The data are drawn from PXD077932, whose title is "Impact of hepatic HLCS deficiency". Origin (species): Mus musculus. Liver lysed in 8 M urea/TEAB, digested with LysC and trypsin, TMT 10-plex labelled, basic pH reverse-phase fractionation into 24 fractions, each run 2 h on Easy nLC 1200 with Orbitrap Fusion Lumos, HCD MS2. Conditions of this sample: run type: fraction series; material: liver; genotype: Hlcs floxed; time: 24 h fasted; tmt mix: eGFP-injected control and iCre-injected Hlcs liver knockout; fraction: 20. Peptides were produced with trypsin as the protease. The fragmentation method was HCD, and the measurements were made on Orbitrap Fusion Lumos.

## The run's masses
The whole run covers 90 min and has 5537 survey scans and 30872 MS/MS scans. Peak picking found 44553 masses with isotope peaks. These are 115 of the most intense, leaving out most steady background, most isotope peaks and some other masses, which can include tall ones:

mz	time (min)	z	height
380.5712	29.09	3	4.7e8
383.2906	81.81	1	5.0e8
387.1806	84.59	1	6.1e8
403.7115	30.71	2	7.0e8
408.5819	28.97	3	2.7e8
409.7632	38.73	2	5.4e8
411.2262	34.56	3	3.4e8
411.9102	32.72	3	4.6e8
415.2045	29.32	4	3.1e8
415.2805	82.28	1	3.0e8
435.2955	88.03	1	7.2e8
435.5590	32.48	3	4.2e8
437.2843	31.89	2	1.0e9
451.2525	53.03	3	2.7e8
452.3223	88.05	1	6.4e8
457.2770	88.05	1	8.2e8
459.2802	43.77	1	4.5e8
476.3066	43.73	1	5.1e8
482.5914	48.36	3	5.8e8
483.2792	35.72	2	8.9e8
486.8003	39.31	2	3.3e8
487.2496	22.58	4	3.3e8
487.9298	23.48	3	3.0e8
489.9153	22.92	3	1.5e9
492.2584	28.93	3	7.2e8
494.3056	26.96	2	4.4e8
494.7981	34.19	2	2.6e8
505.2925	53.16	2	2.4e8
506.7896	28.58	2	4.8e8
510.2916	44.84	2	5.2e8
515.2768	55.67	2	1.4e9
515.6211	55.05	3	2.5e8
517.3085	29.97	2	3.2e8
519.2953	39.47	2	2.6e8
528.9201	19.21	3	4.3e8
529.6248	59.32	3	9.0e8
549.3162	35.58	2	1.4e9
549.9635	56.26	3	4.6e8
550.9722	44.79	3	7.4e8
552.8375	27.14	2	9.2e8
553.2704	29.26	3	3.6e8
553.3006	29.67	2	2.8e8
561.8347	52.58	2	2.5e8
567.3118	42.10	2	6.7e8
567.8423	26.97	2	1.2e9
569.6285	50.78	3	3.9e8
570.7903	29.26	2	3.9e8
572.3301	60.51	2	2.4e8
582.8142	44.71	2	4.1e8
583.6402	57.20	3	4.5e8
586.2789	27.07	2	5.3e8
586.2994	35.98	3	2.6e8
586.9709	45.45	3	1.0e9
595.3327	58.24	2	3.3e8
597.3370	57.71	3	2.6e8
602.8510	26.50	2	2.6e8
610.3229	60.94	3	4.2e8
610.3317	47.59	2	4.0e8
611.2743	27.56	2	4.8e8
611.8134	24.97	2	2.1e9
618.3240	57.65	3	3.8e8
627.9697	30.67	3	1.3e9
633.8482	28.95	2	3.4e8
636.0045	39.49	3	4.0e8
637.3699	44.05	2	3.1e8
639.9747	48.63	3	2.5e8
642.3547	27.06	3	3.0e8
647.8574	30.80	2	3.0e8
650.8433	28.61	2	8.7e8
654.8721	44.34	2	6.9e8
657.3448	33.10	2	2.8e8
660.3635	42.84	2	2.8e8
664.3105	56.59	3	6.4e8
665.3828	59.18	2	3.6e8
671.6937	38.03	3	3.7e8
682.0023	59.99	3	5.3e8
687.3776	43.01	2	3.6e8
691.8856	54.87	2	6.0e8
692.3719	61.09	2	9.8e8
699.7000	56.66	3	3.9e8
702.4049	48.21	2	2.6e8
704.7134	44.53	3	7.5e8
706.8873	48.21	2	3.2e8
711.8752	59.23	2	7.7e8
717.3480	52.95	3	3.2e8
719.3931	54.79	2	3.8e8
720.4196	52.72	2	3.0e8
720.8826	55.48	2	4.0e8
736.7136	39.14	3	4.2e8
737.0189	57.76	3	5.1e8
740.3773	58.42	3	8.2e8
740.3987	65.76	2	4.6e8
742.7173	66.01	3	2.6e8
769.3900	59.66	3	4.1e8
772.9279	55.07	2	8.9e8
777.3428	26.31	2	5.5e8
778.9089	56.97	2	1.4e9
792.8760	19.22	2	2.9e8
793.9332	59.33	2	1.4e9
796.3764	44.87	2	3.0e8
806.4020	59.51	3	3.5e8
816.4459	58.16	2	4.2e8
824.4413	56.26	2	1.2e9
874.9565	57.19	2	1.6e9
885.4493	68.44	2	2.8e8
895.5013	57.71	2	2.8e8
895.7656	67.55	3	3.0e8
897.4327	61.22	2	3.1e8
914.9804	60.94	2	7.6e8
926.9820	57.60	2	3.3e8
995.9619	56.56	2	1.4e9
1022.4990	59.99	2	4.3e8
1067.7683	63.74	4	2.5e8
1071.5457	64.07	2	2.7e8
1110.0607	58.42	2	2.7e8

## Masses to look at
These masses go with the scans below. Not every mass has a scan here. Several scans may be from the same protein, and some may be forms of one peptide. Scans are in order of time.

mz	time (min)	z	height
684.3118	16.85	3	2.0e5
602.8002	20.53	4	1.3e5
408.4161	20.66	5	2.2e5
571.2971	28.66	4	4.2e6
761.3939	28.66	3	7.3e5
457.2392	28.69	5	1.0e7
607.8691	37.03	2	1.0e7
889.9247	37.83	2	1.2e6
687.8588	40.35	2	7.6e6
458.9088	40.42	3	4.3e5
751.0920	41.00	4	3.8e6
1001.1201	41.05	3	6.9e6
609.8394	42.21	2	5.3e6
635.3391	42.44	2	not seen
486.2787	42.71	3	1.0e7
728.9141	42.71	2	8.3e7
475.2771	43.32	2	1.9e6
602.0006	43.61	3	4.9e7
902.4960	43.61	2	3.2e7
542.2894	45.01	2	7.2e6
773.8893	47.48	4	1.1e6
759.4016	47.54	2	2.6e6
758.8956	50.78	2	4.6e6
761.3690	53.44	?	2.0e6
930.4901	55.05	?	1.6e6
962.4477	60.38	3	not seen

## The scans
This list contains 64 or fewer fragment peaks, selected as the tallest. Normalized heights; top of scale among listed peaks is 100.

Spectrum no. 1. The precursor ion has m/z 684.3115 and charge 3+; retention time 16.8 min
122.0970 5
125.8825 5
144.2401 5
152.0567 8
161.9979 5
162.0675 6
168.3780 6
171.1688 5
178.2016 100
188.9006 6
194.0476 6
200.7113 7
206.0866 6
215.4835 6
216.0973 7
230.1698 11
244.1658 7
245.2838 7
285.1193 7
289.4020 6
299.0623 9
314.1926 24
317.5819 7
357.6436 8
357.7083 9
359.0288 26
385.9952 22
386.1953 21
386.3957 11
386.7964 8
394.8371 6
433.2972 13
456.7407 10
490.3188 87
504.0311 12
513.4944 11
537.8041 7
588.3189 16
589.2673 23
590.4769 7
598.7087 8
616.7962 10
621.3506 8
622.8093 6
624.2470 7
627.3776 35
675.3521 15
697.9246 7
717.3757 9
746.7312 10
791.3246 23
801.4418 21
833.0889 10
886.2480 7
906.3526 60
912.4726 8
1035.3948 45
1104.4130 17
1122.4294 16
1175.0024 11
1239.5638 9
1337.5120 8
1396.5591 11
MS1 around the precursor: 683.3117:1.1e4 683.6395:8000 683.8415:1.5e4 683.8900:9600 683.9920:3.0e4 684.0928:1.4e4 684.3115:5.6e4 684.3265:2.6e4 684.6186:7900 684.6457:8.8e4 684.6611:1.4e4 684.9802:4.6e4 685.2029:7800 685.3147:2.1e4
Ions assigned: 490.3188 = y3+, 906.3526 = b6+, 1035.3948 = b7+, 627.3776 = y4+, 314.1926 = y4++, 589.2673 = b3+, 791.3246 = b5+, 801.4418 = y6+, 1104.4130 = b8-H2O+, 1122.4294 = b8+, 433.2972 = y2+, 230.1698 = intact tag, 456.7407 = y7-NH3++, 357.7083 = y5++, 1337.5120 = b10+, 912.4726 = y7-NH3+, 216.0973 = int(SQ)
Best candidate: (tmt)-DEDSDDESQSSHGGK(tmt)
Reliability: very strong
Lower-ranked matches: none found

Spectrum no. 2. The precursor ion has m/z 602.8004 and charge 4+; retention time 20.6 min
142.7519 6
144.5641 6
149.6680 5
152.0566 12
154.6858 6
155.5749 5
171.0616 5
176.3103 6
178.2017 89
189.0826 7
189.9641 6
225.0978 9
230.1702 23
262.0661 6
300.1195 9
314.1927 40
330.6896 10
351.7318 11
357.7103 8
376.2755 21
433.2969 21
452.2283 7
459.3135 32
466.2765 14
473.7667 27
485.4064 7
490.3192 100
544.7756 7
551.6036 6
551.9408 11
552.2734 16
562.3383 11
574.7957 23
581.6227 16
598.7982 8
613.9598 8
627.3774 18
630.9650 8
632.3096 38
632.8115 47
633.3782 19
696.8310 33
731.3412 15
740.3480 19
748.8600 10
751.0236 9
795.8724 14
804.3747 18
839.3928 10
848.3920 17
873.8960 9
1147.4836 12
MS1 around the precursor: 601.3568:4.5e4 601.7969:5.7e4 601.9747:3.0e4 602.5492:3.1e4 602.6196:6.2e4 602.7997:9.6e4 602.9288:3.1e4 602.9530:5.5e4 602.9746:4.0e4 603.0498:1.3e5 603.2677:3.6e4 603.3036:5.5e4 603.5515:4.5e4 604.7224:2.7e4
Against scan 1, this peptide measures about 357.26 Da heavier. Recurring here: that scan's y2+, y3+, y4+, y4++ and y5++.
Ions assigned: 490.3192 = y3+, 632.8115 = b7++ M+1, 314.1927 = y4++, 632.3096 = b7++, 696.8310 = b8++, 473.7667 = b4++, 230.1702 = intact tag, 574.7957 = b6++, 376.2755 = y1+, 433.2969 = y2+, 740.3480 = b9++, 627.3774 = y4+, 804.3747 = b10++, 731.3412 = b9-H2O++, 351.7318 = b2++, 225.0978 = int(SH), 357.7103 = y5++
Best candidate: (tmt)-K(tmt)DEDSDDESQSSHGGK(tmt)
Reliability: very strong
Lower-ranked matches: none found

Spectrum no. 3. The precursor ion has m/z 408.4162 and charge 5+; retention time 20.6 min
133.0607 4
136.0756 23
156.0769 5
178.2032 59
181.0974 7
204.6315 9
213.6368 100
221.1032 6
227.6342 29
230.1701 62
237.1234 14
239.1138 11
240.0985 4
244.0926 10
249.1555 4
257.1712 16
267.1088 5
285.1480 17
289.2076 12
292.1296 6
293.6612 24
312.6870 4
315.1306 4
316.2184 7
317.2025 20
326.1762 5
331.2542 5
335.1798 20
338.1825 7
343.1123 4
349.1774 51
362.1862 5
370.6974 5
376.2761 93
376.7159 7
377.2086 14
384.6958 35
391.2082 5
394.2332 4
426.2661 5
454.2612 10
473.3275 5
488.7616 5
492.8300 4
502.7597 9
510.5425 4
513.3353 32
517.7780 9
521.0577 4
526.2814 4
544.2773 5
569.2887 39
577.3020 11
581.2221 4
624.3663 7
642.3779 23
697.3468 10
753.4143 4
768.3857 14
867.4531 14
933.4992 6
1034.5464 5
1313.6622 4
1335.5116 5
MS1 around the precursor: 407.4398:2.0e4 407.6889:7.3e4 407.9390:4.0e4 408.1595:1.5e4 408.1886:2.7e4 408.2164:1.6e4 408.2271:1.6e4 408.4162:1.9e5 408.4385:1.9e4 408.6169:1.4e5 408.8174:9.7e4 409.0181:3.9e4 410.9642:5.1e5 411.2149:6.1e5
Ions assigned: 376.2761 = y1+, 230.1701 = intact tag, 349.1774 = b4++, 569.2887 = b3+, 384.6958 = b5++, 513.3353 = y2+, 227.6342 = b2++, 136.0756 = imm Y, 642.3779 = y3+, 317.2025 = b1+, 285.1480 = b3++, 257.1712 = y2++, 768.3857 = b5+, 867.4531 = b6+, 377.2086 = y4-NH3++, 289.2076 = a1+, 577.3020 = y7-H2O++, 239.1138 = int(HT), 454.2612 = b2+, 244.0926 = int(DQ), 697.3468 = b4+, 517.7780 = y6++, 502.7597 = b7++, 376.7159 = y4-H2O++, 624.3663 = y3-H2O+, 338.1825 = int(VHT), 221.1032 = int(HT-H2O), 933.4992 = y5+, 292.1296 = int(YQ), 426.2661 = a2+, 267.1088 = int(EH), 391.2082 = y7+++, 544.2773 = b8-H2O++, 1034.5464 = y6+, 753.4143 = y4-NH3+, 315.1306 = int(DQA), 312.6870 = y3-H2O++
Best candidate: (tmt)-SHDQAVHTYQEHK(tmt)
Reliability: very strong
Lower-ranked matches: none found

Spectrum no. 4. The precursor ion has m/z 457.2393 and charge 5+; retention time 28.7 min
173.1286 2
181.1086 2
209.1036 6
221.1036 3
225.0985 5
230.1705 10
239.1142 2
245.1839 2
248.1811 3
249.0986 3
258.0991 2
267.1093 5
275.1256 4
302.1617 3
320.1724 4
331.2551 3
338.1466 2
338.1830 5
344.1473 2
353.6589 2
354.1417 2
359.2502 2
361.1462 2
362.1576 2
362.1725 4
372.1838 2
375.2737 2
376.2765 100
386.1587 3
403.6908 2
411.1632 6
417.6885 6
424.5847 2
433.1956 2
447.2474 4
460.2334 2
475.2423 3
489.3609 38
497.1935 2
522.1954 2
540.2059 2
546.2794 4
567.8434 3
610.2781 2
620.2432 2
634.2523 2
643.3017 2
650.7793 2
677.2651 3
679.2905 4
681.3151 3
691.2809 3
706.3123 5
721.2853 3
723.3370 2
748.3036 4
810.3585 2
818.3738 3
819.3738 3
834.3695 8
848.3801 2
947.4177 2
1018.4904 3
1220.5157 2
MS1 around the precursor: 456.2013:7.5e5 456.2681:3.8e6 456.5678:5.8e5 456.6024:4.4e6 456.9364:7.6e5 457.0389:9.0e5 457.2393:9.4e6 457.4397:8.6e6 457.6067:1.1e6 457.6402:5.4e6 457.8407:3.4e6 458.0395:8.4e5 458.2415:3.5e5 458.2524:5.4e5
Ions assigned: 376.2765 = y1+, 489.3609 = y2+, 230.1705 = intact tag, 834.3695 = b7+, 411.1632 = int(HTDG), 209.1036 = int(HA), 417.6885 = b7++, 225.0985 = int(SH), 267.1093 = int(HE), 338.1830 = b3+, 706.3123 = b6+, 320.1724 = b3-H2O+, 447.2474 = a4+, 546.2794 = b5+, 275.1256 = int(HH), 1018.4904 = b9+, 475.2423 = b4+, 819.3738 = b14++, 249.0986 = int(HE-H2O), 221.1036 = int(HT-H2O), 359.2502 = y1-NH3+, 497.1935 = int(HAC(cam)Q), 344.1473 = int(SHH-H2O), 810.3585 = b14-H2O++, 354.1417 = int(HTD), 338.1466 = int(AHE), 239.1142 = int(HT), 181.1086 = int(HA-CO), 245.1839 = y2++, 362.1576 = int(SHH), 433.1956 = int(SHHA), 173.1286 = a2+, 353.6589 = b6++
Best candidate: LSHHAC(cam)QIAHEHTDGVIK(tmt)
Reliability: very strong
Lower-ranked matches: none found

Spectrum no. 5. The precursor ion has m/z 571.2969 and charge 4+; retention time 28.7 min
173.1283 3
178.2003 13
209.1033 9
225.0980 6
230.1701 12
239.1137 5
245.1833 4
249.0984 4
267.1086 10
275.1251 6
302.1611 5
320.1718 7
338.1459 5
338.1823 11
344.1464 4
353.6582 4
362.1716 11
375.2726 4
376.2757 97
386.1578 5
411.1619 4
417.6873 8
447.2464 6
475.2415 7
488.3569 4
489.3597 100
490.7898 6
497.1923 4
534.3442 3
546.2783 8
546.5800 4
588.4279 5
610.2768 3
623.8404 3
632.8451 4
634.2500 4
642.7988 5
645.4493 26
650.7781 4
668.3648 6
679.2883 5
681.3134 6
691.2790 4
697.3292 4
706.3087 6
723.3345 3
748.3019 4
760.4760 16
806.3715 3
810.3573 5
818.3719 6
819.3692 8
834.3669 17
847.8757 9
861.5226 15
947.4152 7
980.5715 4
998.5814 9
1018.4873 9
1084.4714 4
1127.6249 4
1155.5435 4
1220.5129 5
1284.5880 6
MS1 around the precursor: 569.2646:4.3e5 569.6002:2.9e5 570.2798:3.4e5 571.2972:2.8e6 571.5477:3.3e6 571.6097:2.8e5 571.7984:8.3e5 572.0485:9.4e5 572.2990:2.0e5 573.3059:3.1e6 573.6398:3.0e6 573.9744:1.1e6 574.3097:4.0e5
Same neutral mass as scan 4, at another charge and at about the same time. The peaks in common include scan 4's b6++, b7+, b7++, b9+, b14++, y1+, y2+ and y2++.
Ions assigned: 489.3597 = y2+, 376.2757 = y1+, 645.4493 = y4+, 834.3669 = b7+, 760.4760 = y5+, 861.5226 = y6+, 230.1701 = intact tag, 338.1823 = b3+, 267.1086 = int(HE), 998.5814 = y7+, 209.1033 = int(HA), 847.8757 = b15++, 1018.4873 = b9+, 819.3692 = b14++, 546.2783 = b5+, 417.6873 = b7++, 475.2415 = b4+, 320.1718 = b3-H2O+, 706.3087 = b6+, 275.1251 = int(HH), 490.7898 = y7-H2O++, 447.2464 = a4+, 1284.5880 = b11+, 668.3648 = y10++, 225.0980 = int(SH), 810.3573 = b14-H2O++, 642.7988 = b11++, 588.4279 = y3+, 239.1137 = int(HT), 338.1459 = int(AHE), 1155.5435 = b10+, 411.1619 = int(HTDG), 546.5800 = b14+++, 497.1923 = int(HAC(cam)Q), 245.1833 = y2++, 249.0984 = int(HE-H2O), 632.8451 = y9++, 980.5715 = y7-H2O+, 353.6582 = b6++, 1127.6249 = y8+, 806.3715 = a7+, 173.1283 = a2+, 623.8404 = y9-H2O++
Best candidate: LSHHAC(cam)QIAHEHTDGVIK(tmt)
Reliability: very strong
Lower-ranked matches: none found

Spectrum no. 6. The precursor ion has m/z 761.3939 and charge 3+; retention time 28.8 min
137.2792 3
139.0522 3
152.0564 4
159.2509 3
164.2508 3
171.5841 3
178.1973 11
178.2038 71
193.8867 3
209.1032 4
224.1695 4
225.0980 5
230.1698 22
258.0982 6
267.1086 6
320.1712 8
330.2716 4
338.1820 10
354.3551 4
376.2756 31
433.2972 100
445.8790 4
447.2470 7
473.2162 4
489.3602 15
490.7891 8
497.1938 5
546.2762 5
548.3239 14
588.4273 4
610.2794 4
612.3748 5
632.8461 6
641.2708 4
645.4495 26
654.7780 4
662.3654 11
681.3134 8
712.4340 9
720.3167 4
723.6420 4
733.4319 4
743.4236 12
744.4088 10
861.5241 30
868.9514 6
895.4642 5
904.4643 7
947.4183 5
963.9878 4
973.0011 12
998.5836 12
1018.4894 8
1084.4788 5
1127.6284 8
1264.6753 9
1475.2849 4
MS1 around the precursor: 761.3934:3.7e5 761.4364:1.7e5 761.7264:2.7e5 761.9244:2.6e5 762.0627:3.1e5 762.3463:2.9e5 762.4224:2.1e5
The same neutral mass as scan 4, in a different charge state and at about the same time. Shared peaks include scan 4's b3+, b5+, b9+, y1+ and y2+.
Ions assigned: 376.2756 = y1+, 861.5241 = y6+, 645.4495 = y4+, 230.1698 = intact tag, 489.3602 = y2+, 973.0011 = y15++, 998.5836 = y7+, 338.1820 = b3+, 1264.6753 = y9+, 1127.6284 = y8+, 1018.4894 = b9+, 490.7891 = y7-H2O++, 320.1712 = b3-H2O+, 904.4643 = y14++, 632.8461 = y9++, 868.9514 = y13++, 497.1938 = int(HAC(cam)Q), 546.2762 = b5+, 895.4642 = y14-H2O++, 963.9878 = y15-H2O++, 588.4273 = y3+, 473.2162 = int(AC(cam)QI)
Best candidate: LSHHAC(cam)QIAHEHTDGVIK(tmt)
Reliability: very strong
Lower-ranked matches: none found

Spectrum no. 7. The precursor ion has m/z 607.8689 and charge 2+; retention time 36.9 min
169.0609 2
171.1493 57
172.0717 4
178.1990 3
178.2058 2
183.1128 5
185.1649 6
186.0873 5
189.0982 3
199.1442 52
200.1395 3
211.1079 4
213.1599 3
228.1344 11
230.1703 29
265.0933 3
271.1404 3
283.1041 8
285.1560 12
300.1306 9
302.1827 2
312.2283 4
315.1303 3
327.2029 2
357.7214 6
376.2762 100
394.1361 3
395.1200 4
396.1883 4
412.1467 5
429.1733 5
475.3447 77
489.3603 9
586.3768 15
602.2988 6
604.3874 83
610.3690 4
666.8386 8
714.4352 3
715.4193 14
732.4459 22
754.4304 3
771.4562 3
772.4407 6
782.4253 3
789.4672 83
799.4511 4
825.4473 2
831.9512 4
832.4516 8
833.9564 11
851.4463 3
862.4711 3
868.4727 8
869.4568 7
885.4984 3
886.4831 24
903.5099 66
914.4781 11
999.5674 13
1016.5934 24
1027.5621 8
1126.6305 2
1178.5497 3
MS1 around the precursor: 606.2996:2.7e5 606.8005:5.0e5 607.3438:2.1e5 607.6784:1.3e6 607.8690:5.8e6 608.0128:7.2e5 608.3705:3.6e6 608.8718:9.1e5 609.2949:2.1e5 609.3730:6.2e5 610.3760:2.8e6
Ions assigned: 376.2762 = y1+, 604.3874 = y3+, 789.4672 = y5+, 475.3447 = y2+, 903.5099 = y6+, 171.1493 = a2+, 199.1442 = b2+, 230.1703 = intact tag, 886.4831 = y6-NH3+, 1016.5934 = y7+, 732.4459 = y4+, 586.3768 = y3-H2O+, 715.4193 = y4-NH3+, 999.5674 = y7-NH3+, 285.1560 = int(ING), 228.1344 = int(IN), 300.1306 = int(NGQ), 772.4407 = y5-NH3+, 357.7214 = y4-H2O++, 185.1649 = int(VI-CO), 429.1733 = int(NGQE), 186.0873 = int(GQ), 312.2283 = b3+, 172.0717 = int(NG), 315.1303 = int(GQE), 771.4562 = y5-H2O+, 213.1599 = int(VI), 714.4352 = y4-H2O+, 200.1395 = int(IN-CO), 885.4984 = y6-H2O+, 327.2029 = int(VIN)
Best candidate: VVINGQEVK(tmt)
Reliability: very strong
Lower-ranked matches: none found

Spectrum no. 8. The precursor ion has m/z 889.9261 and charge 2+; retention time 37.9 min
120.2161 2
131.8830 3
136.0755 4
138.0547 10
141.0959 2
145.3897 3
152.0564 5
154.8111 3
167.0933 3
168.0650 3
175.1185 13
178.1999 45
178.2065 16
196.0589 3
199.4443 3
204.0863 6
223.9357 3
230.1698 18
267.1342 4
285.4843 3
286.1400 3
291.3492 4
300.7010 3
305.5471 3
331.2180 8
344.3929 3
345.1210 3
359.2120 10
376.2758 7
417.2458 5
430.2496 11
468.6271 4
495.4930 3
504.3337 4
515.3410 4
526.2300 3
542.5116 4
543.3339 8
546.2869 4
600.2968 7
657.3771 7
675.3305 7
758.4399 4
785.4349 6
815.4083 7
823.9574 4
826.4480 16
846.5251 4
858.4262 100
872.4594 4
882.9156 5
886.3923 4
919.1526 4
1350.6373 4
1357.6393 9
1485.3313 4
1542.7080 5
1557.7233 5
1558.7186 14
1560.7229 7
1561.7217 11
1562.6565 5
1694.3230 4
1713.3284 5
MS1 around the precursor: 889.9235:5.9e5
Ions assigned: 230.1698 = intact tag, 175.1185 = y1+, 430.2496 = b2+, 359.2120 = b1+, 331.2180 = a1+, 543.3339 = b3+, 657.3771 = b4+, 675.3305 = y5+, 785.4349 = b5+, 417.2458 = y3+, 546.2869 = y4+, 515.3410 = a3+
Best candidate: (tmt)-EAINQGM(ox)DEELER
Reliability: strong
Lower-ranked matches: none found

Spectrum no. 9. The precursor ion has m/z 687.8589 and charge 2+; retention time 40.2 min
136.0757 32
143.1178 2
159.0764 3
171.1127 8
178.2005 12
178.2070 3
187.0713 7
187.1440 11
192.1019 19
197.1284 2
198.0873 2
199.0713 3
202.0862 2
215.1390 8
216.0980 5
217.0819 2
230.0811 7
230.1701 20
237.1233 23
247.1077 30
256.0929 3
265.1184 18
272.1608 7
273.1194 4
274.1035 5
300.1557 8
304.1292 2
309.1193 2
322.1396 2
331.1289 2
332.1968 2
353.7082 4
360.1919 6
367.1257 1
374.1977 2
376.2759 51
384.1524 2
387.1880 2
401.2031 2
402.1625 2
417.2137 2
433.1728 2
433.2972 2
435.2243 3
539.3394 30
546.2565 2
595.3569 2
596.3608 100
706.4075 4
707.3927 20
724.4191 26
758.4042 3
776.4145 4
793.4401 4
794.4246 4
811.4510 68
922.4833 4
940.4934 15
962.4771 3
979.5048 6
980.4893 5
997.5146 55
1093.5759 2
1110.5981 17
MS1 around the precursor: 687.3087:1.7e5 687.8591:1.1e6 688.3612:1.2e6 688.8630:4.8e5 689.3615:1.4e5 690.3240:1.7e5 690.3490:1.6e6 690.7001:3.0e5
Ions assigned: 596.3608 = y3+, 811.4510 = y5+, 997.5146 = y7+, 376.2759 = y1+, 136.0757 = imm Y, 247.1077 = b2-H2O+, 539.3394 = y2+, 724.4191 = y4+, 237.1233 = a2+, 707.3927 = y4-NH3+, 230.1701 = intact tag, 265.1184 = b2+, 1110.5981 = y8+, 940.4934 = y6+, 187.1440 = int(TL-CO), 215.1390 = int(TL), 171.1127 = int(LG), 300.1557 = int(LGE), 272.1608 = int(TLG), 187.0713 = int(GE), 979.5048 = y7-H2O+, 360.1919 = b3-H2O+, 216.0980 = int(SQ), 274.1035 = int(GES), 980.4893 = y7-NH3+, 273.1194 = int(SQG), 793.4401 = y5-H2O+, 922.4833 = y6-H2O+, 706.4075 = y4-H2O+, 794.4246 = y5-NH3+, 256.0929 = int(GES-H2O), 435.2243 = b4+, 159.0764 = int(GE-CO), 199.0713 = int(ES-H2O), 197.1284 = int(TL-H2O), 143.1178 = int(LG-CO), 198.0873 = int(SQ-H2O), 417.2137 = b4-H2O+, 546.2565 = b5-H2O+, 387.1880 = int(LGES), 217.0819 = int(ES), 401.2031 = int(TLGE), 1093.5759 = y8-NH3+, 402.1625 = int(GESQ)
Best candidate: YTLGESQGYK(tmt)
Reliability: very strong
Lower-ranked matches: none found

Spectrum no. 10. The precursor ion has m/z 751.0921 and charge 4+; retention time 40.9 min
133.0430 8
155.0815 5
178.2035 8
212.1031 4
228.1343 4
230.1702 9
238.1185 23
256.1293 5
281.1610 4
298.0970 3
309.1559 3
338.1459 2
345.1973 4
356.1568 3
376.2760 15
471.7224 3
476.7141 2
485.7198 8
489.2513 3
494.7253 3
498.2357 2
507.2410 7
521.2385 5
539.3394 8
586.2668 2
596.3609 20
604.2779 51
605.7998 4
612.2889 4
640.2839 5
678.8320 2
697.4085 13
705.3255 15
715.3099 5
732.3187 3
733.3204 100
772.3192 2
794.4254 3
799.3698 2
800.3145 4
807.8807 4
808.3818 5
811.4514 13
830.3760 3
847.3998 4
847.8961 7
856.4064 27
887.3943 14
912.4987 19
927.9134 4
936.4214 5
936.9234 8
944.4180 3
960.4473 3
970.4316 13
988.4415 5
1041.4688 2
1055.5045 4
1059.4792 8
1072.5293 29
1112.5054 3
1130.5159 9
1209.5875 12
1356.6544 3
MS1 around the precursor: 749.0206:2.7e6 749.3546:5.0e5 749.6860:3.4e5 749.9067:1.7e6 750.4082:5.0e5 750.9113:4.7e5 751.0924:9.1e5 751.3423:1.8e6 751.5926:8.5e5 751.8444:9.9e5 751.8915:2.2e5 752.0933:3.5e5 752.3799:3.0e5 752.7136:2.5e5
Ions assigned: 733.3204 = b5+, 604.2779 = b4+, 1072.5293 = y7+, 856.4064 = y13++, 238.1185 = int(PGT-H2O), 596.3609 = y3+, 912.4987 = y6+, 376.2760 = y1+, 705.3255 = a5+, 887.3943 = b7+, 697.4085 = y4+, 970.4316 = b8-H2O+, 811.4514 = y5+, 1209.5875 = y8+, 230.1702 = intact tag, 1130.5159 = b10+, 1059.4792 = b9+, 133.0430 = imm C(cam), 539.3394 = y2+, 936.9234 = y14++ M+1, 847.8961 = y13-NH3++, 715.3099 = b5-H2O+, 936.4214 = y14++, 988.4415 = b8+, 640.2839 = int(PNGSFH), 155.0815 = int(PG), 256.1293 = int(PGT), 808.3818 = y12++ M+1, 927.9134 = y14-NH3++, 212.1031 = int(PN), 807.8807 = y12++, 1055.5045 = y7-NH3+, 847.3998 = y13-H2O++, 345.1973 = b1+, 489.2513 = b3+, 1356.6544 = y9+, 960.4473 = a8+, 356.1568 = int(PNGS), 298.0970 = int(HC(cam)), 1112.5054 = b10-H2O+, 830.3760 = b6+, 794.4254 = y5-NH3+, 1041.4688 = b9-H2O+, 678.8320 = y9++, 586.2668 = b4-H2O+, 799.3698 = y12-NH3++
Best candidate: (tmt)-DGSDEPGTAAC(cam)PNGSFHC(cam)TNTGYK(tmt)
Reliability: very strong
Lower-ranked matches: none found

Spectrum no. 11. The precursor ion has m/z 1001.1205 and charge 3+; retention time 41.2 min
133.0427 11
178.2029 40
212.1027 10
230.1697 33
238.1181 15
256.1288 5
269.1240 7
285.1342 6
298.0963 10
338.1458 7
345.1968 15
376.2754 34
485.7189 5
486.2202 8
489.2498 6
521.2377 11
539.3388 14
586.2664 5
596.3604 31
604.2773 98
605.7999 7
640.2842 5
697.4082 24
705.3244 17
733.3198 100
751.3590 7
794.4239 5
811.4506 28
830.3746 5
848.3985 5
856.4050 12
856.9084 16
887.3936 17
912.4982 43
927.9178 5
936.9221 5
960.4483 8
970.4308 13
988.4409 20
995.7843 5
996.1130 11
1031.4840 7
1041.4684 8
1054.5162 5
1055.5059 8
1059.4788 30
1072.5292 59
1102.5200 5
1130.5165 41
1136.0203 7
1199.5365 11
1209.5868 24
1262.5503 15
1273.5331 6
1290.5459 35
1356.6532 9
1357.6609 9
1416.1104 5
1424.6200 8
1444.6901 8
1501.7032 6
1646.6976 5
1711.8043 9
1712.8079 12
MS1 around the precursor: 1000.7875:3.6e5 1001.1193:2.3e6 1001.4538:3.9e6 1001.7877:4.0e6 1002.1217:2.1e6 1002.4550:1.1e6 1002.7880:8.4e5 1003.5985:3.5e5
The same neutral mass as scan 10, in a different charge state and at about the same time. Recurring here: that scan's y3+, y4+, y5+, y6+, y7+, y8+, y9+ and y13++.
Ions assigned: 733.3198 = b5+, 604.2773 = b4+, 1072.5292 = y7+, 912.4982 = y6+, 1130.5165 = b10+, 1290.5459 = b11+, 376.2754 = y1+, 230.1697 = intact tag, 596.3604 = y3+, 1059.4788 = b9+, 811.4506 = y5+, 1209.5868 = y8+, 697.4082 = y4+, 988.4409 = b8+, 887.3936 = b7+, 705.3244 = a5+, 856.9084 = y13++ M+1, 1262.5503 = a11+, 345.1968 = b1+, 238.1181 = int(PGT-H2O), 539.3388 = y2+, 970.4308 = b8-H2O+, 856.4050 = y13++, 1712.8079 = y13+ M+1, 133.0427 = imm C(cam), 1199.5365 = y20++, 212.1027 = int(PN), 298.0963 = int(HC(cam)), 1357.6609 = y9+ M+1, 1356.6532 = y9+, 1711.8043 = y13+, 960.4483 = a8+, 1041.4684 = b9-H2O+, 1055.5059 = y7-NH3+, 269.1240 = int(PNG), 1031.4840 = a9+, 489.2498 = b3+, 285.1342 = int(FH), 586.2664 = b4-H2O+, 256.1288 = int(PGT), 794.4239 = y5-NH3+, 830.3746 = b6+, 640.2842 = int(PNGSFH), 1102.5200 = a10+, 1054.5162 = y7-H2O+
Best candidate: (tmt)-DGSDEPGTAAC(cam)PNGSFHC(cam)TNTGYK(tmt)
Reliability: very strong
Lower-ranked matches: none found

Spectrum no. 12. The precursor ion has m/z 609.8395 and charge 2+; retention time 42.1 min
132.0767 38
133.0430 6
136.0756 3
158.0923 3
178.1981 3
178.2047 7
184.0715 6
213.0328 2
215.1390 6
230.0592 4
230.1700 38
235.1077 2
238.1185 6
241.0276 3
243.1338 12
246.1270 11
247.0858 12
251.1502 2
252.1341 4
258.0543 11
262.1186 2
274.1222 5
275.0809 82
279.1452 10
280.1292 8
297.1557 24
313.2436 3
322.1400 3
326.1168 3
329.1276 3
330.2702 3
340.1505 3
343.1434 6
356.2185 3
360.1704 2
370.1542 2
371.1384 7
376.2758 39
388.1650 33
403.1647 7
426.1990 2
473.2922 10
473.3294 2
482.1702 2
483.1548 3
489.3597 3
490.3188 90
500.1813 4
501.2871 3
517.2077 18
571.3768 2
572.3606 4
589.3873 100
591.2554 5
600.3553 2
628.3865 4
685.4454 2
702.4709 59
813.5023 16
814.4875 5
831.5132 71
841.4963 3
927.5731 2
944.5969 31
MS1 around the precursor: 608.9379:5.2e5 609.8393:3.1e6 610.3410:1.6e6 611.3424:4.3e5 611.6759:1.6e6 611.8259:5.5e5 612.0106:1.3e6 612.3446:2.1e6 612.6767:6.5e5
Ions assigned: 589.3873 = y3+, 490.3188 = y2+, 275.0809 = b2+, 831.5132 = y5+, 702.4709 = y4+, 376.2758 = y1+, 230.1700 = intact tag, 388.1650 = b3+, 944.5969 = y6+, 517.2077 = b4+, 813.5023 = y5-H2O+, 247.0858 = a2+, 243.1338 = int(IE), 258.0543 = b2-NH3+, 246.1270 = int(C(cam)I-CO), 473.2922 = y2-NH3+, 403.1647 = int(C(cam)IE), 371.1384 = b3-NH3+, 215.1390 = int(IE-CO), 133.0430 = imm C(cam), 814.4875 = y5-NH3+, 274.1222 = int(C(cam)I), 572.3606 = y3-NH3+, 500.1813 = b4-NH3+, 356.2185 = int(IEI), 571.3768 = y3-H2O+, 685.4454 = y4-NH3+, 360.1704 = a3+, 370.1542 = b3-H2O+, 927.5731 = y6-NH3+
Best candidate: NC(cam)IEIVNK(tmt)
Reliability: very strong
Lower-ranked matches: none found

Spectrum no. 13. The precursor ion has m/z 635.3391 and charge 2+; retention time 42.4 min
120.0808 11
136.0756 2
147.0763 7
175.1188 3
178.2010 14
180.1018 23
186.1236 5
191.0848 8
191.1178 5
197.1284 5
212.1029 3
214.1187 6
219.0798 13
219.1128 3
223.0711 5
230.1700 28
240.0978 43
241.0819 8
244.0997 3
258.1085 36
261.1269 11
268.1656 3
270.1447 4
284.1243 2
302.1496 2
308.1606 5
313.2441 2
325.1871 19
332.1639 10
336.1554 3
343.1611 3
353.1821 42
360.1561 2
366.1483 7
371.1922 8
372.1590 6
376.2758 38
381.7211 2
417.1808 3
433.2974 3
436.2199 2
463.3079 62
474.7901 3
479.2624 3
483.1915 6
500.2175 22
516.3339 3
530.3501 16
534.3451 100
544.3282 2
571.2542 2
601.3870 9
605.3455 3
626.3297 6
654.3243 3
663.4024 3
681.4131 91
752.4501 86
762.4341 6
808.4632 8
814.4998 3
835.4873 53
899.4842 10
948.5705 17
Ions assigned: 534.3451 = y3+, 681.4131 = y4+, 752.4501 = y5+, 463.3079 = y2+, 835.4873 = y6-CH4SO+, 240.0978 = b2-H2O+, 353.1821 = b3-H2O+, 376.2758 = y1+, 258.1085 = b2+, 230.1700 = intact tag, 500.2175 = b4-H2O+, 948.5705 = y7-CH4SO+, 219.0798 = int(M(ox)A), 261.1269 = int(IM(ox)), 120.0808 = imm F, 899.4842 = y6+, 332.1639 = int(IM(ox)A), 241.0819 = b2-NH3+, 191.0848 = int(M(ox)A-CO), 371.1922 = b3+, 366.1483 = int(M(ox)AF), 626.3297 = parent-H2O++, 191.1178 = int(AF-CO), 663.4024 = y4-H2O+, 516.3339 = y3-H2O+, 219.1128 = int(AF), 571.2542 = b5-H2O+
Best candidate: EQIM(ox)AFASK(tmt)
Reliability: very strong
Lower-ranked matches: none found

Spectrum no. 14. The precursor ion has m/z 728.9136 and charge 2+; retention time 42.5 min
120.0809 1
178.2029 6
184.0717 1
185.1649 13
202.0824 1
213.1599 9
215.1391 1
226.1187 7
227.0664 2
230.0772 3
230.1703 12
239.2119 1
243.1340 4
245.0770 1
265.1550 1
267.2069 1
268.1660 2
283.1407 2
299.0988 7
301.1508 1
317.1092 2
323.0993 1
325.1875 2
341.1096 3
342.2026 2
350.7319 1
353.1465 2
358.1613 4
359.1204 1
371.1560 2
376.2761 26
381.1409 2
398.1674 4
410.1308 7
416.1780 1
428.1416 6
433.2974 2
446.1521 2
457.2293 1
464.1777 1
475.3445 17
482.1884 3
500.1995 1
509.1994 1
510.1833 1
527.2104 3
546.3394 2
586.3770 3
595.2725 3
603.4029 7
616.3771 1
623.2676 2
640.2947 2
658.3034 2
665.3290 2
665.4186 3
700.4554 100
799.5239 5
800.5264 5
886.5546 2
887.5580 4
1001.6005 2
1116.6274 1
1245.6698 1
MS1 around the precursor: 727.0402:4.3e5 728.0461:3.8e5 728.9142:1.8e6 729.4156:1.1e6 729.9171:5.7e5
Ions assigned: 700.4554 = y4+, 376.2761 = y1+, 475.3445 = y2+, 185.1649 = a2+, 230.1703 = intact tag, 213.1599 = b2+, 299.0988 = int(DNS-H2O), 603.4029 = y3+, 226.1187 = int(PQ), 799.5239 = y5+, 243.1340 = int(LE), 358.1613 = int(LED), 341.1096 = int(EDN-H2O), 230.0772 = int(DN), 586.3770 = y3-NH3+, 227.0664 = int(ED-H2O), 446.1521 = int(EDNS), 317.1092 = int(DNS), 886.5546 = y6+, 640.2947 = b6-H2O+, 325.1875 = int(VPQ), 283.1407 = int(NSV-H2O), 342.2026 = b3+, 658.3034 = b6+, 359.1204 = int(EDN), 202.0824 = int(NS), 245.0770 = int(ED), 184.0717 = int(NS-H2O), 457.2293 = b4+, 301.1508 = int(NSV), 215.1391 = int(LE-CO), 416.1780 = int(DNSV)
Best candidate: VLEDNSVPQVK(tmt)
Reliability: very strong
Lower-ranked matches: none found

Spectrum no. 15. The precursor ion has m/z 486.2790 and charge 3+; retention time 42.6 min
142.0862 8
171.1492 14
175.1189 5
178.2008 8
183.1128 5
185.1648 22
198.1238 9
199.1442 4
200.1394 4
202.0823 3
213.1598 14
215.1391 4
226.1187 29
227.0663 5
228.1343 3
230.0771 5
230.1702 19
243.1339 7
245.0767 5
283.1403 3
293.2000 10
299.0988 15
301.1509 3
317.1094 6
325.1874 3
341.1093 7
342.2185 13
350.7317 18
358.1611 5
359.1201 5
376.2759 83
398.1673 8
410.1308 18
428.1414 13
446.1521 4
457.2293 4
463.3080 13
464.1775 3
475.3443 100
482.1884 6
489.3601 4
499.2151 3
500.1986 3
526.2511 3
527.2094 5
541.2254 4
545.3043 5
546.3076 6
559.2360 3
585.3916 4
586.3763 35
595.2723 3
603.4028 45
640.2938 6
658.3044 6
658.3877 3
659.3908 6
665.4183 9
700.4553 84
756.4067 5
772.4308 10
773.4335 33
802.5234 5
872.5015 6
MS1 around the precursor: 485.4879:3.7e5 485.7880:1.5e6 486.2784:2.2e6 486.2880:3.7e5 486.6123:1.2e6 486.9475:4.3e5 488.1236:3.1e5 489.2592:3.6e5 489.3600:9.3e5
Same neutral mass as scan 14, in a different charge state and at about the same time. Recurring here: that scan's b2+, b4+, b6+, y1+, y2+, y3+ and y4+.
Ions assigned: 475.3443 = y2+, 700.4553 = y4+, 376.2759 = y1+, 603.4028 = y3+, 586.3763 = y3-NH3+, 226.1187 = int(PQ), 185.1648 = a2+, 230.1702 = intact tag, 350.7317 = y4++, 299.0988 = int(DNS-H2O), 213.1598 = b2+, 342.2185 = y4-NH3++, 198.1238 = int(PQ-CO), 341.1093 = int(EDN-H2O), 243.1339 = int(LE), 317.1094 = int(DNS), 658.3044 = b6+, 640.2938 = b6-H2O+, 358.1611 = int(LED), 230.0771 = int(DN), 359.1201 = int(EDN), 227.0663 = int(ED-H2O), 245.0767 = int(ED), 585.3916 = y3-H2O+, 446.1521 = int(EDNS), 200.1394 = int(QV-CO), 215.1391 = int(LE-CO), 457.2293 = b4+, 325.1874 = int(VPQ), 202.0823 = int(NS), 283.1403 = int(NSV-H2O), 228.1343 = int(QV), 301.1509 = int(NSV)
Best candidate: VLEDNSVPQVK(tmt)
Reliability: very strong
Lower-ranked matches: none found

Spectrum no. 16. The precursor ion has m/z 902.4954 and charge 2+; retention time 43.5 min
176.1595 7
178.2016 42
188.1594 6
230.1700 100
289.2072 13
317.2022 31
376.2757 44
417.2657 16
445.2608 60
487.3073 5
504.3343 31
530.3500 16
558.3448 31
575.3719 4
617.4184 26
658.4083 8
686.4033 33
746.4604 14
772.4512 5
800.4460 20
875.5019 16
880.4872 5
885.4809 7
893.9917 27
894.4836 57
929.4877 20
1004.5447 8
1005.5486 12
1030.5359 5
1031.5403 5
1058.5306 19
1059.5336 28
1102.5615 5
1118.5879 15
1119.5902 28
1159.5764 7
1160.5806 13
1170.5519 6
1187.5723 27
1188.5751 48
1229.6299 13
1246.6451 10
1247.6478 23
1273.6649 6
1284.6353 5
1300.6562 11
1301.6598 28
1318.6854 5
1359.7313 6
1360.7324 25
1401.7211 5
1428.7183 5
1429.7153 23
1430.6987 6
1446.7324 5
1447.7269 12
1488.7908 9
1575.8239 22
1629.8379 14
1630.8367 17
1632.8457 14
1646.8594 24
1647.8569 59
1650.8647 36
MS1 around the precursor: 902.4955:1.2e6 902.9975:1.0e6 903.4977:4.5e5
Ions assigned: 230.1700 = intact tag, 445.2608 = b2+, 376.2757 = y1+, 686.4033 = b4+, 558.3448 = b3+, 317.2022 = b1+, 504.3343 = y2+, 1187.5723 = b8+, 617.4184 = y3+, 929.4877 = b6+, 800.4460 = b5+, 1058.5306 = b7+, 530.3500 = a3+, 417.2657 = a2+, 875.5019 = y5+, 1118.5879 = y7+, 746.4604 = y4+, 1229.6299 = y8-NH3+, 289.2072 = a1+, 1300.6562 = b9+, 1246.6451 = y8+, 658.4083 = a4+, 1004.5447 = y6+, 1159.5764 = a8+, 1359.7313 = y9+, 1170.5519 = b8-NH3+, 487.3073 = y2-NH3+, 772.4512 = a5+, 1428.7183 = b10+, 1031.5403 = a7+ M+1, 1030.5359 = a7+
Best candidate: (tmt)-SQLQNEEELQK(tmt)
Reliability: very strong
Lower-ranked matches: none found

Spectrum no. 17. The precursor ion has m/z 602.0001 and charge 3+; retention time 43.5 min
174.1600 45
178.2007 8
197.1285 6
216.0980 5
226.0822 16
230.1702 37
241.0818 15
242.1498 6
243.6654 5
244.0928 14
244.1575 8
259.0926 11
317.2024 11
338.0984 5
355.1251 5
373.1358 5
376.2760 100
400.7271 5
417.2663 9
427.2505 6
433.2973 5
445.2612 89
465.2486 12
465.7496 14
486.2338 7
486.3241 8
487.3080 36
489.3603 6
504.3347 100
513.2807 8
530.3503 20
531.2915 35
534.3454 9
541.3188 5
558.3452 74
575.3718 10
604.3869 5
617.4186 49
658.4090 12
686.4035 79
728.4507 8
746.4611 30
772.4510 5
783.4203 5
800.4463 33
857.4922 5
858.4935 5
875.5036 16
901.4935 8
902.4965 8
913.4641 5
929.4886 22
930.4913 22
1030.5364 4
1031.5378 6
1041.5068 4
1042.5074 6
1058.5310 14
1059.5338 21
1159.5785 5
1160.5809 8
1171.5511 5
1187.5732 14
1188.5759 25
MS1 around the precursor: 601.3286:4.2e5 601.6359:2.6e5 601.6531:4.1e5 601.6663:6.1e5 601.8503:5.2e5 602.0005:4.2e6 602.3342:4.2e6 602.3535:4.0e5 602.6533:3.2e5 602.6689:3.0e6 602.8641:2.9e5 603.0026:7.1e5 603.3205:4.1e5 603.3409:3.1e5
Same neutral mass as scan 16, in a different charge state and at about the same time. Recurring here: scan 16's b6+, b7+, b8+, y1+, y2+, y3+, y4+ and y5+.
Ions assigned: 504.3347 = y2+, 376.2760 = y1+, 445.2612 = b2+, 686.4035 = b4+, 558.3452 = b3+, 617.4186 = y3+, 230.1702 = intact tag, 487.3080 = y2-NH3+, 800.4463 = b5+, 746.4611 = y4+, 930.4913 = b6+ M+1, 929.4886 = b6+, 530.3503 = a3+, 875.5036 = y5+, 226.0822 = int(NE-H2O), 241.0818 = int(EE-H2O), 1187.5732 = b8+, 1058.5310 = b7+, 244.0928 = int(NE), 658.4090 = a4+, 317.2024 = b1+, 259.0926 = int(EE), 417.2663 = a2+, 486.3241 = y2-H2O+, 902.4965 = parent++, 244.1575 = y2-NH3++, 901.4935 = a6+, 728.4507 = y4-H2O+, 427.2505 = b2-H2O+, 242.1498 = int(QL), 373.1358 = int(NEE), 783.4203 = b5-NH3+, 541.3188 = b3-NH3+, 216.0980 = int(NE-CO), 355.1251 = int(NEE-H2O), 1159.5785 = a8+, 772.4510 = a5+, 857.4922 = y5-H2O+, 1041.5068 = b7-NH3+, 1030.5364 = a7+
Best candidate: (tmt)-SQLQNEEELQK(tmt)
Reliability: very strong
Lower-ranked matches: none found

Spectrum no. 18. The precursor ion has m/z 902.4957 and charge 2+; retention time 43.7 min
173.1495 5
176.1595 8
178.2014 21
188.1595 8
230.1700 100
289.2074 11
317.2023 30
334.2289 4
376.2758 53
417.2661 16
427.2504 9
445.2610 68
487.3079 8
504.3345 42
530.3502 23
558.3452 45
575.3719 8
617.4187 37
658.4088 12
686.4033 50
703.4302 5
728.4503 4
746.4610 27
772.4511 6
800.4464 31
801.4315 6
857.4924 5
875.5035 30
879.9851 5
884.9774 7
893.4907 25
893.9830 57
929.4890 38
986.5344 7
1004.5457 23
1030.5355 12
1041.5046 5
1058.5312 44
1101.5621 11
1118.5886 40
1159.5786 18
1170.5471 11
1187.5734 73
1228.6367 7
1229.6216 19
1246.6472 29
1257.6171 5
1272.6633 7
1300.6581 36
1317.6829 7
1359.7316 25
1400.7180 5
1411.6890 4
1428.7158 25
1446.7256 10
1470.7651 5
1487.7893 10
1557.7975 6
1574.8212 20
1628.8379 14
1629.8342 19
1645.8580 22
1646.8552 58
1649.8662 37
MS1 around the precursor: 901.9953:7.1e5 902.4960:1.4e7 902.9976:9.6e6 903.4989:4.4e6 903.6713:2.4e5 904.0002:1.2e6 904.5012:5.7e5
Same precursor as scan 16 and at about the same time. The peaks in common include scan 16's y2+, y3+, y4+, y5+, y6+, y7+, y8+ and y9+.
Ions assigned: 230.1700 = intact tag, 1187.5734 = b8+, 445.2610 = b2+, 893.9830 = parent-NH3++, 376.2758 = y1+, 686.4033 = b4+, 558.3452 = b3+, 1058.5312 = b7+, 504.3345 = y2+, 1118.5886 = y7+, 929.4890 = b6+, 617.4187 = y3+, 1300.6581 = b9+, 800.4464 = b5+, 317.2023 = b1+, 875.5035 = y5+, 1246.6472 = y8+, 746.4610 = y4+, 1359.7316 = y9+, 1428.7158 = b10+, 893.4907 = parent-H2O++, 530.3502 = a3+, 1004.5457 = y6+, 1229.6216 = y8-NH3+, 1159.5786 = a8+, 417.2661 = a2+, 1030.5355 = a7+, 658.4088 = a4+, 1101.5621 = y7-NH3+, 1170.5471 = b8-NH3+, 289.2074 = a1+, 1487.7893 = y10+, 427.2504 = b2-H2O+, 487.3079 = y2-NH3+, 986.5344 = y6-H2O+, 1272.6633 = a9+, 1228.6367 = y8-H2O+, 772.4511 = a5+, 1470.7651 = y10-NH3+, 1400.7180 = a10+, 1041.5046 = b7-NH3+, 857.4924 = y5-H2O+, 1411.6890 = b10-NH3+, 728.4503 = y4-H2O+
Best candidate: (tmt)-SQLQNEEELQK(tmt)
Reliability: very strong
Lower-ranked matches: none found

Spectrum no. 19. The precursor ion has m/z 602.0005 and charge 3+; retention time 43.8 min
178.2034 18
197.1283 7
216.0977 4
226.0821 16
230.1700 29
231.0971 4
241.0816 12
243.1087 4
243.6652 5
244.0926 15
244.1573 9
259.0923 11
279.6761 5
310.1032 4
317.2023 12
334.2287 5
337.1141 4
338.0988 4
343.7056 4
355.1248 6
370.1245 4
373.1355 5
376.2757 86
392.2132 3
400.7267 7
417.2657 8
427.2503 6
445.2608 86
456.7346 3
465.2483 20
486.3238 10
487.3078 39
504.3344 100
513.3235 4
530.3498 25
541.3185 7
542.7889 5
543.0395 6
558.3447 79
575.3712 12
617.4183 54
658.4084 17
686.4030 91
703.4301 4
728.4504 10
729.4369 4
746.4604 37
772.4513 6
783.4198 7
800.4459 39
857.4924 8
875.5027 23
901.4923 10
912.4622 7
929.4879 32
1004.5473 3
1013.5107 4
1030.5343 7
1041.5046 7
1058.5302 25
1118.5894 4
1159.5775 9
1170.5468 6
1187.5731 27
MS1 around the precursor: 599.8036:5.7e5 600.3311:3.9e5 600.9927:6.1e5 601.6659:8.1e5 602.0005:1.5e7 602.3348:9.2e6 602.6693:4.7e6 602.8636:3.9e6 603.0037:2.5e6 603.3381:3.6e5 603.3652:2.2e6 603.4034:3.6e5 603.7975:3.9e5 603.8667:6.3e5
The same precursor as scan 17 and at about the same time. The peaks in common include that scan's b6+, b7+, b8+, y1+, y2+, y3+, y4+ and y5+.
Ions assigned: 504.3344 = y2+, 686.4030 = b4+, 376.2757 = y1+, 445.2608 = b2+, 558.3447 = b3+, 617.4183 = y3+, 800.4459 = b5+, 487.3078 = y2-NH3+, 746.4604 = y4+, 929.4879 = b6+, 230.1700 = intact tag, 1187.5731 = b8+, 1058.5302 = b7+, 530.3498 = a3+, 875.5027 = y5+, 658.4084 = a4+, 226.0821 = int(NE-H2O), 244.0926 = int(NE), 241.0816 = int(EE-H2O), 317.2023 = b1+, 259.0923 = int(EE), 901.4923 = a6+, 486.3238 = y2-H2O+, 728.4504 = y4-H2O+, 1159.5775 = a8+, 244.1573 = y2-NH3++, 417.2657 = a2+, 857.4924 = y5-H2O+, 1041.5046 = b7-NH3+, 541.3185 = b3-NH3+, 783.4198 = b5-NH3+, 1030.5343 = a7+, 912.4622 = b6-NH3+, 427.2503 = b2-H2O+, 355.1248 = int(NEE-H2O), 1170.5468 = b8-NH3+, 772.4513 = a5+, 373.1355 = int(NEE), 216.0977 = int(NE-CO), 729.4369 = y4-NH3+, 231.0971 = int(EE-CO), 243.1087 = int(QN), 1118.5894 = y7+, 1004.5473 = y6+
Best candidate: (tmt)-SQLQNEEELQK(tmt)
Reliability: very strong
Lower-ranked matches: none found

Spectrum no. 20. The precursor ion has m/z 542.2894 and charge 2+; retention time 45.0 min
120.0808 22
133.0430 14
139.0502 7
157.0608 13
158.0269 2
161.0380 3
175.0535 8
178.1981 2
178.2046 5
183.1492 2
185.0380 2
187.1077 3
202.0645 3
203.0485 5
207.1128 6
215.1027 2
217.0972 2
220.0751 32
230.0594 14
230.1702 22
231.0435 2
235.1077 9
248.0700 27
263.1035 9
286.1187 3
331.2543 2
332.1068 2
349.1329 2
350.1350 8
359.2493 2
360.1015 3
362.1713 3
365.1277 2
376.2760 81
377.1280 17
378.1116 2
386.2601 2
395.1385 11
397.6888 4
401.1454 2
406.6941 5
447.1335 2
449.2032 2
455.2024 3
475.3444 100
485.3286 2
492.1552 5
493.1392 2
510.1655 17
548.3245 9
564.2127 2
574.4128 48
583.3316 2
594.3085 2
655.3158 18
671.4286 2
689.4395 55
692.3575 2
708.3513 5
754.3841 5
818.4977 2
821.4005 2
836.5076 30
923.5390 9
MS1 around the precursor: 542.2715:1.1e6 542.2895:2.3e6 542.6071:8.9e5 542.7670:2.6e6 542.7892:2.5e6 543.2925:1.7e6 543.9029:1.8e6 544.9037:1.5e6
Ions assigned: 475.3444 = y2+, 376.2760 = y1+, 689.4395 = y4+, 574.4128 = y3+, 220.0751 = a2+, 836.5076 = y5+, 248.0700 = b2+, 120.0808 = imm F, 230.1702 = intact tag, 510.1655 = b4+, 377.1280 = b3-H2O+, 133.0430 = a1+, 230.0594 = b2-H2O+, 395.1385 = b3+, 263.1035 = int(FD), 235.1077 = int(SF), 923.5390 = y6+, 350.1350 = int(SFD), 207.1128 = int(SF-CO), 492.1552 = b4-H2O+, 187.1077 = int(DV-CO), 362.1713 = int(FDV), 215.1027 = int(DV), 217.0972 = int(SF-H2O), 671.4286 = y4-H2O+, 359.2493 = y1-NH3+, 818.4977 = y5-H2O+, 449.2032 = int(SFDV)
Best candidate: C(cam)SFDVVK(tmt)
Reliability: very strong
Lower-ranked matches: none found

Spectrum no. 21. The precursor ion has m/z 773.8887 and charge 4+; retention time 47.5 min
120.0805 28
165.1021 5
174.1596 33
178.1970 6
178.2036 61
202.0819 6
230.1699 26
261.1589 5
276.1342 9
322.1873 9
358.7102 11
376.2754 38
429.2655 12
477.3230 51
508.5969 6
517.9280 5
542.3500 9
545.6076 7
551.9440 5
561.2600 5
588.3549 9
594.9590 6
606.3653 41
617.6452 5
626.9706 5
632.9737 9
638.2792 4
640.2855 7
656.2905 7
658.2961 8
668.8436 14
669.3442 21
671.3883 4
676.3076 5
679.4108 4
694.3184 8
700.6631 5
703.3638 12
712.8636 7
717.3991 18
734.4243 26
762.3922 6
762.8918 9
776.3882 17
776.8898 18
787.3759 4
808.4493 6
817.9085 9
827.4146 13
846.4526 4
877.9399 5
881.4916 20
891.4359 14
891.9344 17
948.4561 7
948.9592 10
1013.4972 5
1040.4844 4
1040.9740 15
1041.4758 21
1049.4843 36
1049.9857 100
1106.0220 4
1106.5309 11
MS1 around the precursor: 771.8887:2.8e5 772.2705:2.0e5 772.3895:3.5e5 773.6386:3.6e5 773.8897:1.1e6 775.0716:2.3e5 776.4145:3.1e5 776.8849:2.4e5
Ions assigned: 1049.9857 = b16++ M+1, 477.3230 = y2+, 606.3653 = y3+, 376.2754 = y1+, 1049.4843 = b16++, 120.0805 = imm F, 734.4243 = y4+, 230.1699 = intact tag, 669.3442 = b9++ M+1, 1041.4758 = b16-NH3++ M+1, 881.4916 = y5+, 717.3991 = y4-NH3+, 776.8898 = b11++ M+1, 891.9344 = b13++ M+1, 776.3882 = b11++, 1040.9740 = b16-NH3++, 668.8436 = b9++, 891.4359 = b13++, 429.2655 = b2+, 1106.5309 = b17++ M+1, 358.7102 = y4-H2O++, 948.9592 = b14++ M+1, 817.9085 = b12-H2O++, 542.3500 = b3+, 588.3549 = y3-H2O+, 276.1342 = int(FQ), 948.4561 = b14++, 808.4493 = b5+, 202.0819 = int(NS), 517.9280 = b11+++, 261.1589 = int(IF), 679.4108 = b4+, 1106.0220 = b17++, 1040.4844 = b16-H2O++
Best candidate: (tmt)-AQLHEERQDSQTENSDIFQETK(tmt) as its M+1 isotope
Reliability: very strong
Lower-ranked matches: none found

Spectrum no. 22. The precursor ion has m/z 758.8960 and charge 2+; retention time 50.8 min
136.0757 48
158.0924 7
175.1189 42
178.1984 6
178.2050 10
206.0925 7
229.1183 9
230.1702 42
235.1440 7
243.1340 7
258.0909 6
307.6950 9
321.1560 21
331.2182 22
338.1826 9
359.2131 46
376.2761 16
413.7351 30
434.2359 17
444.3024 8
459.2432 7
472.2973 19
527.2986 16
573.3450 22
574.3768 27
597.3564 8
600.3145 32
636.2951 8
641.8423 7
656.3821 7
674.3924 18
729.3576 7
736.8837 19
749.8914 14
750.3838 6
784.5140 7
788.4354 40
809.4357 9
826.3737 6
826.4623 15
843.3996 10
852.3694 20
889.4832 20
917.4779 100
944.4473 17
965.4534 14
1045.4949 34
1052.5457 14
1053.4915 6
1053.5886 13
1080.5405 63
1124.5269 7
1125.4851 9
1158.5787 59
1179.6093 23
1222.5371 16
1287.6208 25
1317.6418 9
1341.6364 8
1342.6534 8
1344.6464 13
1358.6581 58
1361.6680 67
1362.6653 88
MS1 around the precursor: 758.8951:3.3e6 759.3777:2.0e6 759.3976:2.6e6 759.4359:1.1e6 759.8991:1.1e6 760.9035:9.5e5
Ions assigned: 917.4779 = b6+, 1080.5405 = b7+, 1158.5787 = y9+, 136.0757 = imm Y, 359.2131 = b1+, 175.1189 = y1+, 230.1702 = intact tag, 788.4354 = b5+, 1045.4949 = y8+, 600.3145 = y4+, 1179.6093 = b8+, 331.2182 = a1+, 573.3450 = b3+, 321.1560 = y2-NH3+, 889.4832 = a6+, 472.2973 = b2+, 674.3924 = b4+, 944.4473 = y7+, 749.8914 = parent-H2O++, 1052.5457 = a7+, 843.3996 = y6+, 338.1826 = y2+, 444.3024 = a2+, 729.3576 = y5+, 158.0924 = y1-NH3+, 656.3821 = b4-H2O+, 750.3838 = parent-NH3++, 826.3737 = y6-NH3+
Best candidate: (tmt)-ELTTNEYVYR
Reliability: very strong
Lower-ranked matches: none found

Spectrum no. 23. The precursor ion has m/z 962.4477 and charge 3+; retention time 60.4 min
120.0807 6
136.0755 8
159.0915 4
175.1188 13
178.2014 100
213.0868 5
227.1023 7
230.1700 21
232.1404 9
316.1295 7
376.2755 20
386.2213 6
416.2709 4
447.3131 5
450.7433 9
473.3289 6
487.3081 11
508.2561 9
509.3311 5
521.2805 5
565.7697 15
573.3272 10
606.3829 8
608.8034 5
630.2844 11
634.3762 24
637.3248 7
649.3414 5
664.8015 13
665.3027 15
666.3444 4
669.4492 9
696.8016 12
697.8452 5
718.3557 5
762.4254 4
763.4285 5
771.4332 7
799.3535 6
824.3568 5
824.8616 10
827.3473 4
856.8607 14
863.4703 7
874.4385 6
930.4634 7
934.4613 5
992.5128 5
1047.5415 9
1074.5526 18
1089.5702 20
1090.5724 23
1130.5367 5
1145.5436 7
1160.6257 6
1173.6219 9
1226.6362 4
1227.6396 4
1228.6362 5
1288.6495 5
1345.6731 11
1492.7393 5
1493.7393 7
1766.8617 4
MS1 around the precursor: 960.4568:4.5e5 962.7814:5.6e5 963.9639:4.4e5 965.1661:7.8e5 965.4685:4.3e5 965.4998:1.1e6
Ions assigned: 634.3762 = b4+, 230.1700 = intact tag, 1074.5526 = y9+, 565.7697 = b8++, 175.1188 = y1+, 696.8016 = b10++, 487.3081 = b3+, 630.2844 = b9-H2O++, 1345.6731 = y12+, 450.7433 = b6++, 1173.6219 = y10+, 508.2561 = b7++, 606.3829 = a4+, 771.4332 = b5+, 1493.7393 = y13+ M+1, 120.0807 = imm F, 874.4385 = y7+, 386.2213 = b5++, 1492.7393 = y13+, 1130.5367 = b8+, 1288.6495 = y11+, 416.2709 = b2+
Best candidate: (tmt)-VSAFHEDDM(ox)DFGDVISSQQEINR as its M+1 isotope
Reliability: very strong
Lower-ranked matches: none found

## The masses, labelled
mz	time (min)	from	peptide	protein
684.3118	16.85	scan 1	(tmt)-DEDSDDESQSSHGGK(tmt)	Ufl1
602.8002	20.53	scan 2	(tmt)-K(tmt)DEDSDDESQSSHGGK(tmt)	Ufl1
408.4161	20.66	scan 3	(tmt)-SHDQAVHTYQEHK(tmt)	Lta4h
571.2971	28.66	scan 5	LSHHAC(cam)QIAHEHTDGVIK(tmt)	Cyp4a14
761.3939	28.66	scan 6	LSHHAC(cam)QIAHEHTDGVIK(tmt)	Cyp4a14
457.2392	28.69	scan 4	LSHHAC(cam)QIAHEHTDGVIK(tmt)	Cyp4a14
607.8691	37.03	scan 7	VVINGQEVK(tmt)	Lta4h
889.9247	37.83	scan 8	(tmt)-EAINQGM(ox)DEELER	Pdhb
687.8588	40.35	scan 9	YTLGESQGYK(tmt)	Lta4h
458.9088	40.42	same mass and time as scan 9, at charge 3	YTLGESQGYK(tmt)	Lta4h
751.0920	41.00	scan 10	(tmt)-DGSDEPGTAAC(cam)PNGSFHC(cam)TNTGYK(tmt)	Prkcsh
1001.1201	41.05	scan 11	(tmt)-DGSDEPGTAAC(cam)PNGSFHC(cam)TNTGYK(tmt)	Prkcsh
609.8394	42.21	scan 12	NC(cam)IEIVNK(tmt)	Ufl1
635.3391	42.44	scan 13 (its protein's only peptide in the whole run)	EQIM(ox)AFASK(tmt)	Coq6 (rests on one peptide)
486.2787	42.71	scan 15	VLEDNSVPQVK(tmt)	Pdhb
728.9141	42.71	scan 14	VLEDNSVPQVK(tmt)	Pdhb
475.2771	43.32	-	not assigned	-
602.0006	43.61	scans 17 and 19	(tmt)-SQLQNEEELQK(tmt)	Cyp4a14
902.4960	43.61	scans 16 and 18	(tmt)-SQLQNEEELQK(tmt)	Cyp4a14
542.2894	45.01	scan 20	C(cam)SFDVVK(tmt)	Copg1
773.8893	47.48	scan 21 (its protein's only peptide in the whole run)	(tmt)-AQLHEERQDSQTENSDIFQETK(tmt) as its M+1 isotope	Trip11 (rests on one peptide)
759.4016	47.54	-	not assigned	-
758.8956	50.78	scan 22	(tmt)-ELTTNEYVYR	Prkcsh
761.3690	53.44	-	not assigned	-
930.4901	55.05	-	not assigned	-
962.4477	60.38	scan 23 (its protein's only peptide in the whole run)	(tmt)-VSAFHEDDM(ox)DFGDVISSQQEINR as its M+1 isotope	Trip11 (rests on one peptide)

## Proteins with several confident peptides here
- Scans 1, 2 and 12: 3 peptides of E3 UFM1-protein ligase 1 (Ufl1, Q8CCJ3). These scans cover residues 31-38 and 454-469 of its 793 residues.
- Scans 3, 7 and 9: 3 peptides of Leukotriene A-4 hydrolase (Lta4h, P24527). These scans cover residues 65-83 and 581-593 of its 611 residues.
- Scans 4, 5, 6, 16, 17, 18 and 19: 2 peptides of Cytochrome P450 4A14 (Cyp4a14, O35728). These scans cover residues 248-265 and 269-279 of its 507 residues.
- Scans 8, 14 and 15: 2 peptides of Pyruvate dehydrogenase E1 component subunit beta, mitochondrial (Pdhb, Q9D051). These scans cover residues 37-49 and 337-347 of its 359 residues.
- Scans 10, 11 and 22: 2 peptides of Glucosidase 2 subunit beta (Prkcsh, O08795). These scans cover residues 60-83 and 410-419 of its 521 residues.
- Scans 21 and 23: 2 peptides of Thyroid hormone receptor interactor 11 (Trip11, B2RY51). These scans cover residues 155-177 and 974-995 of its 1976 residues.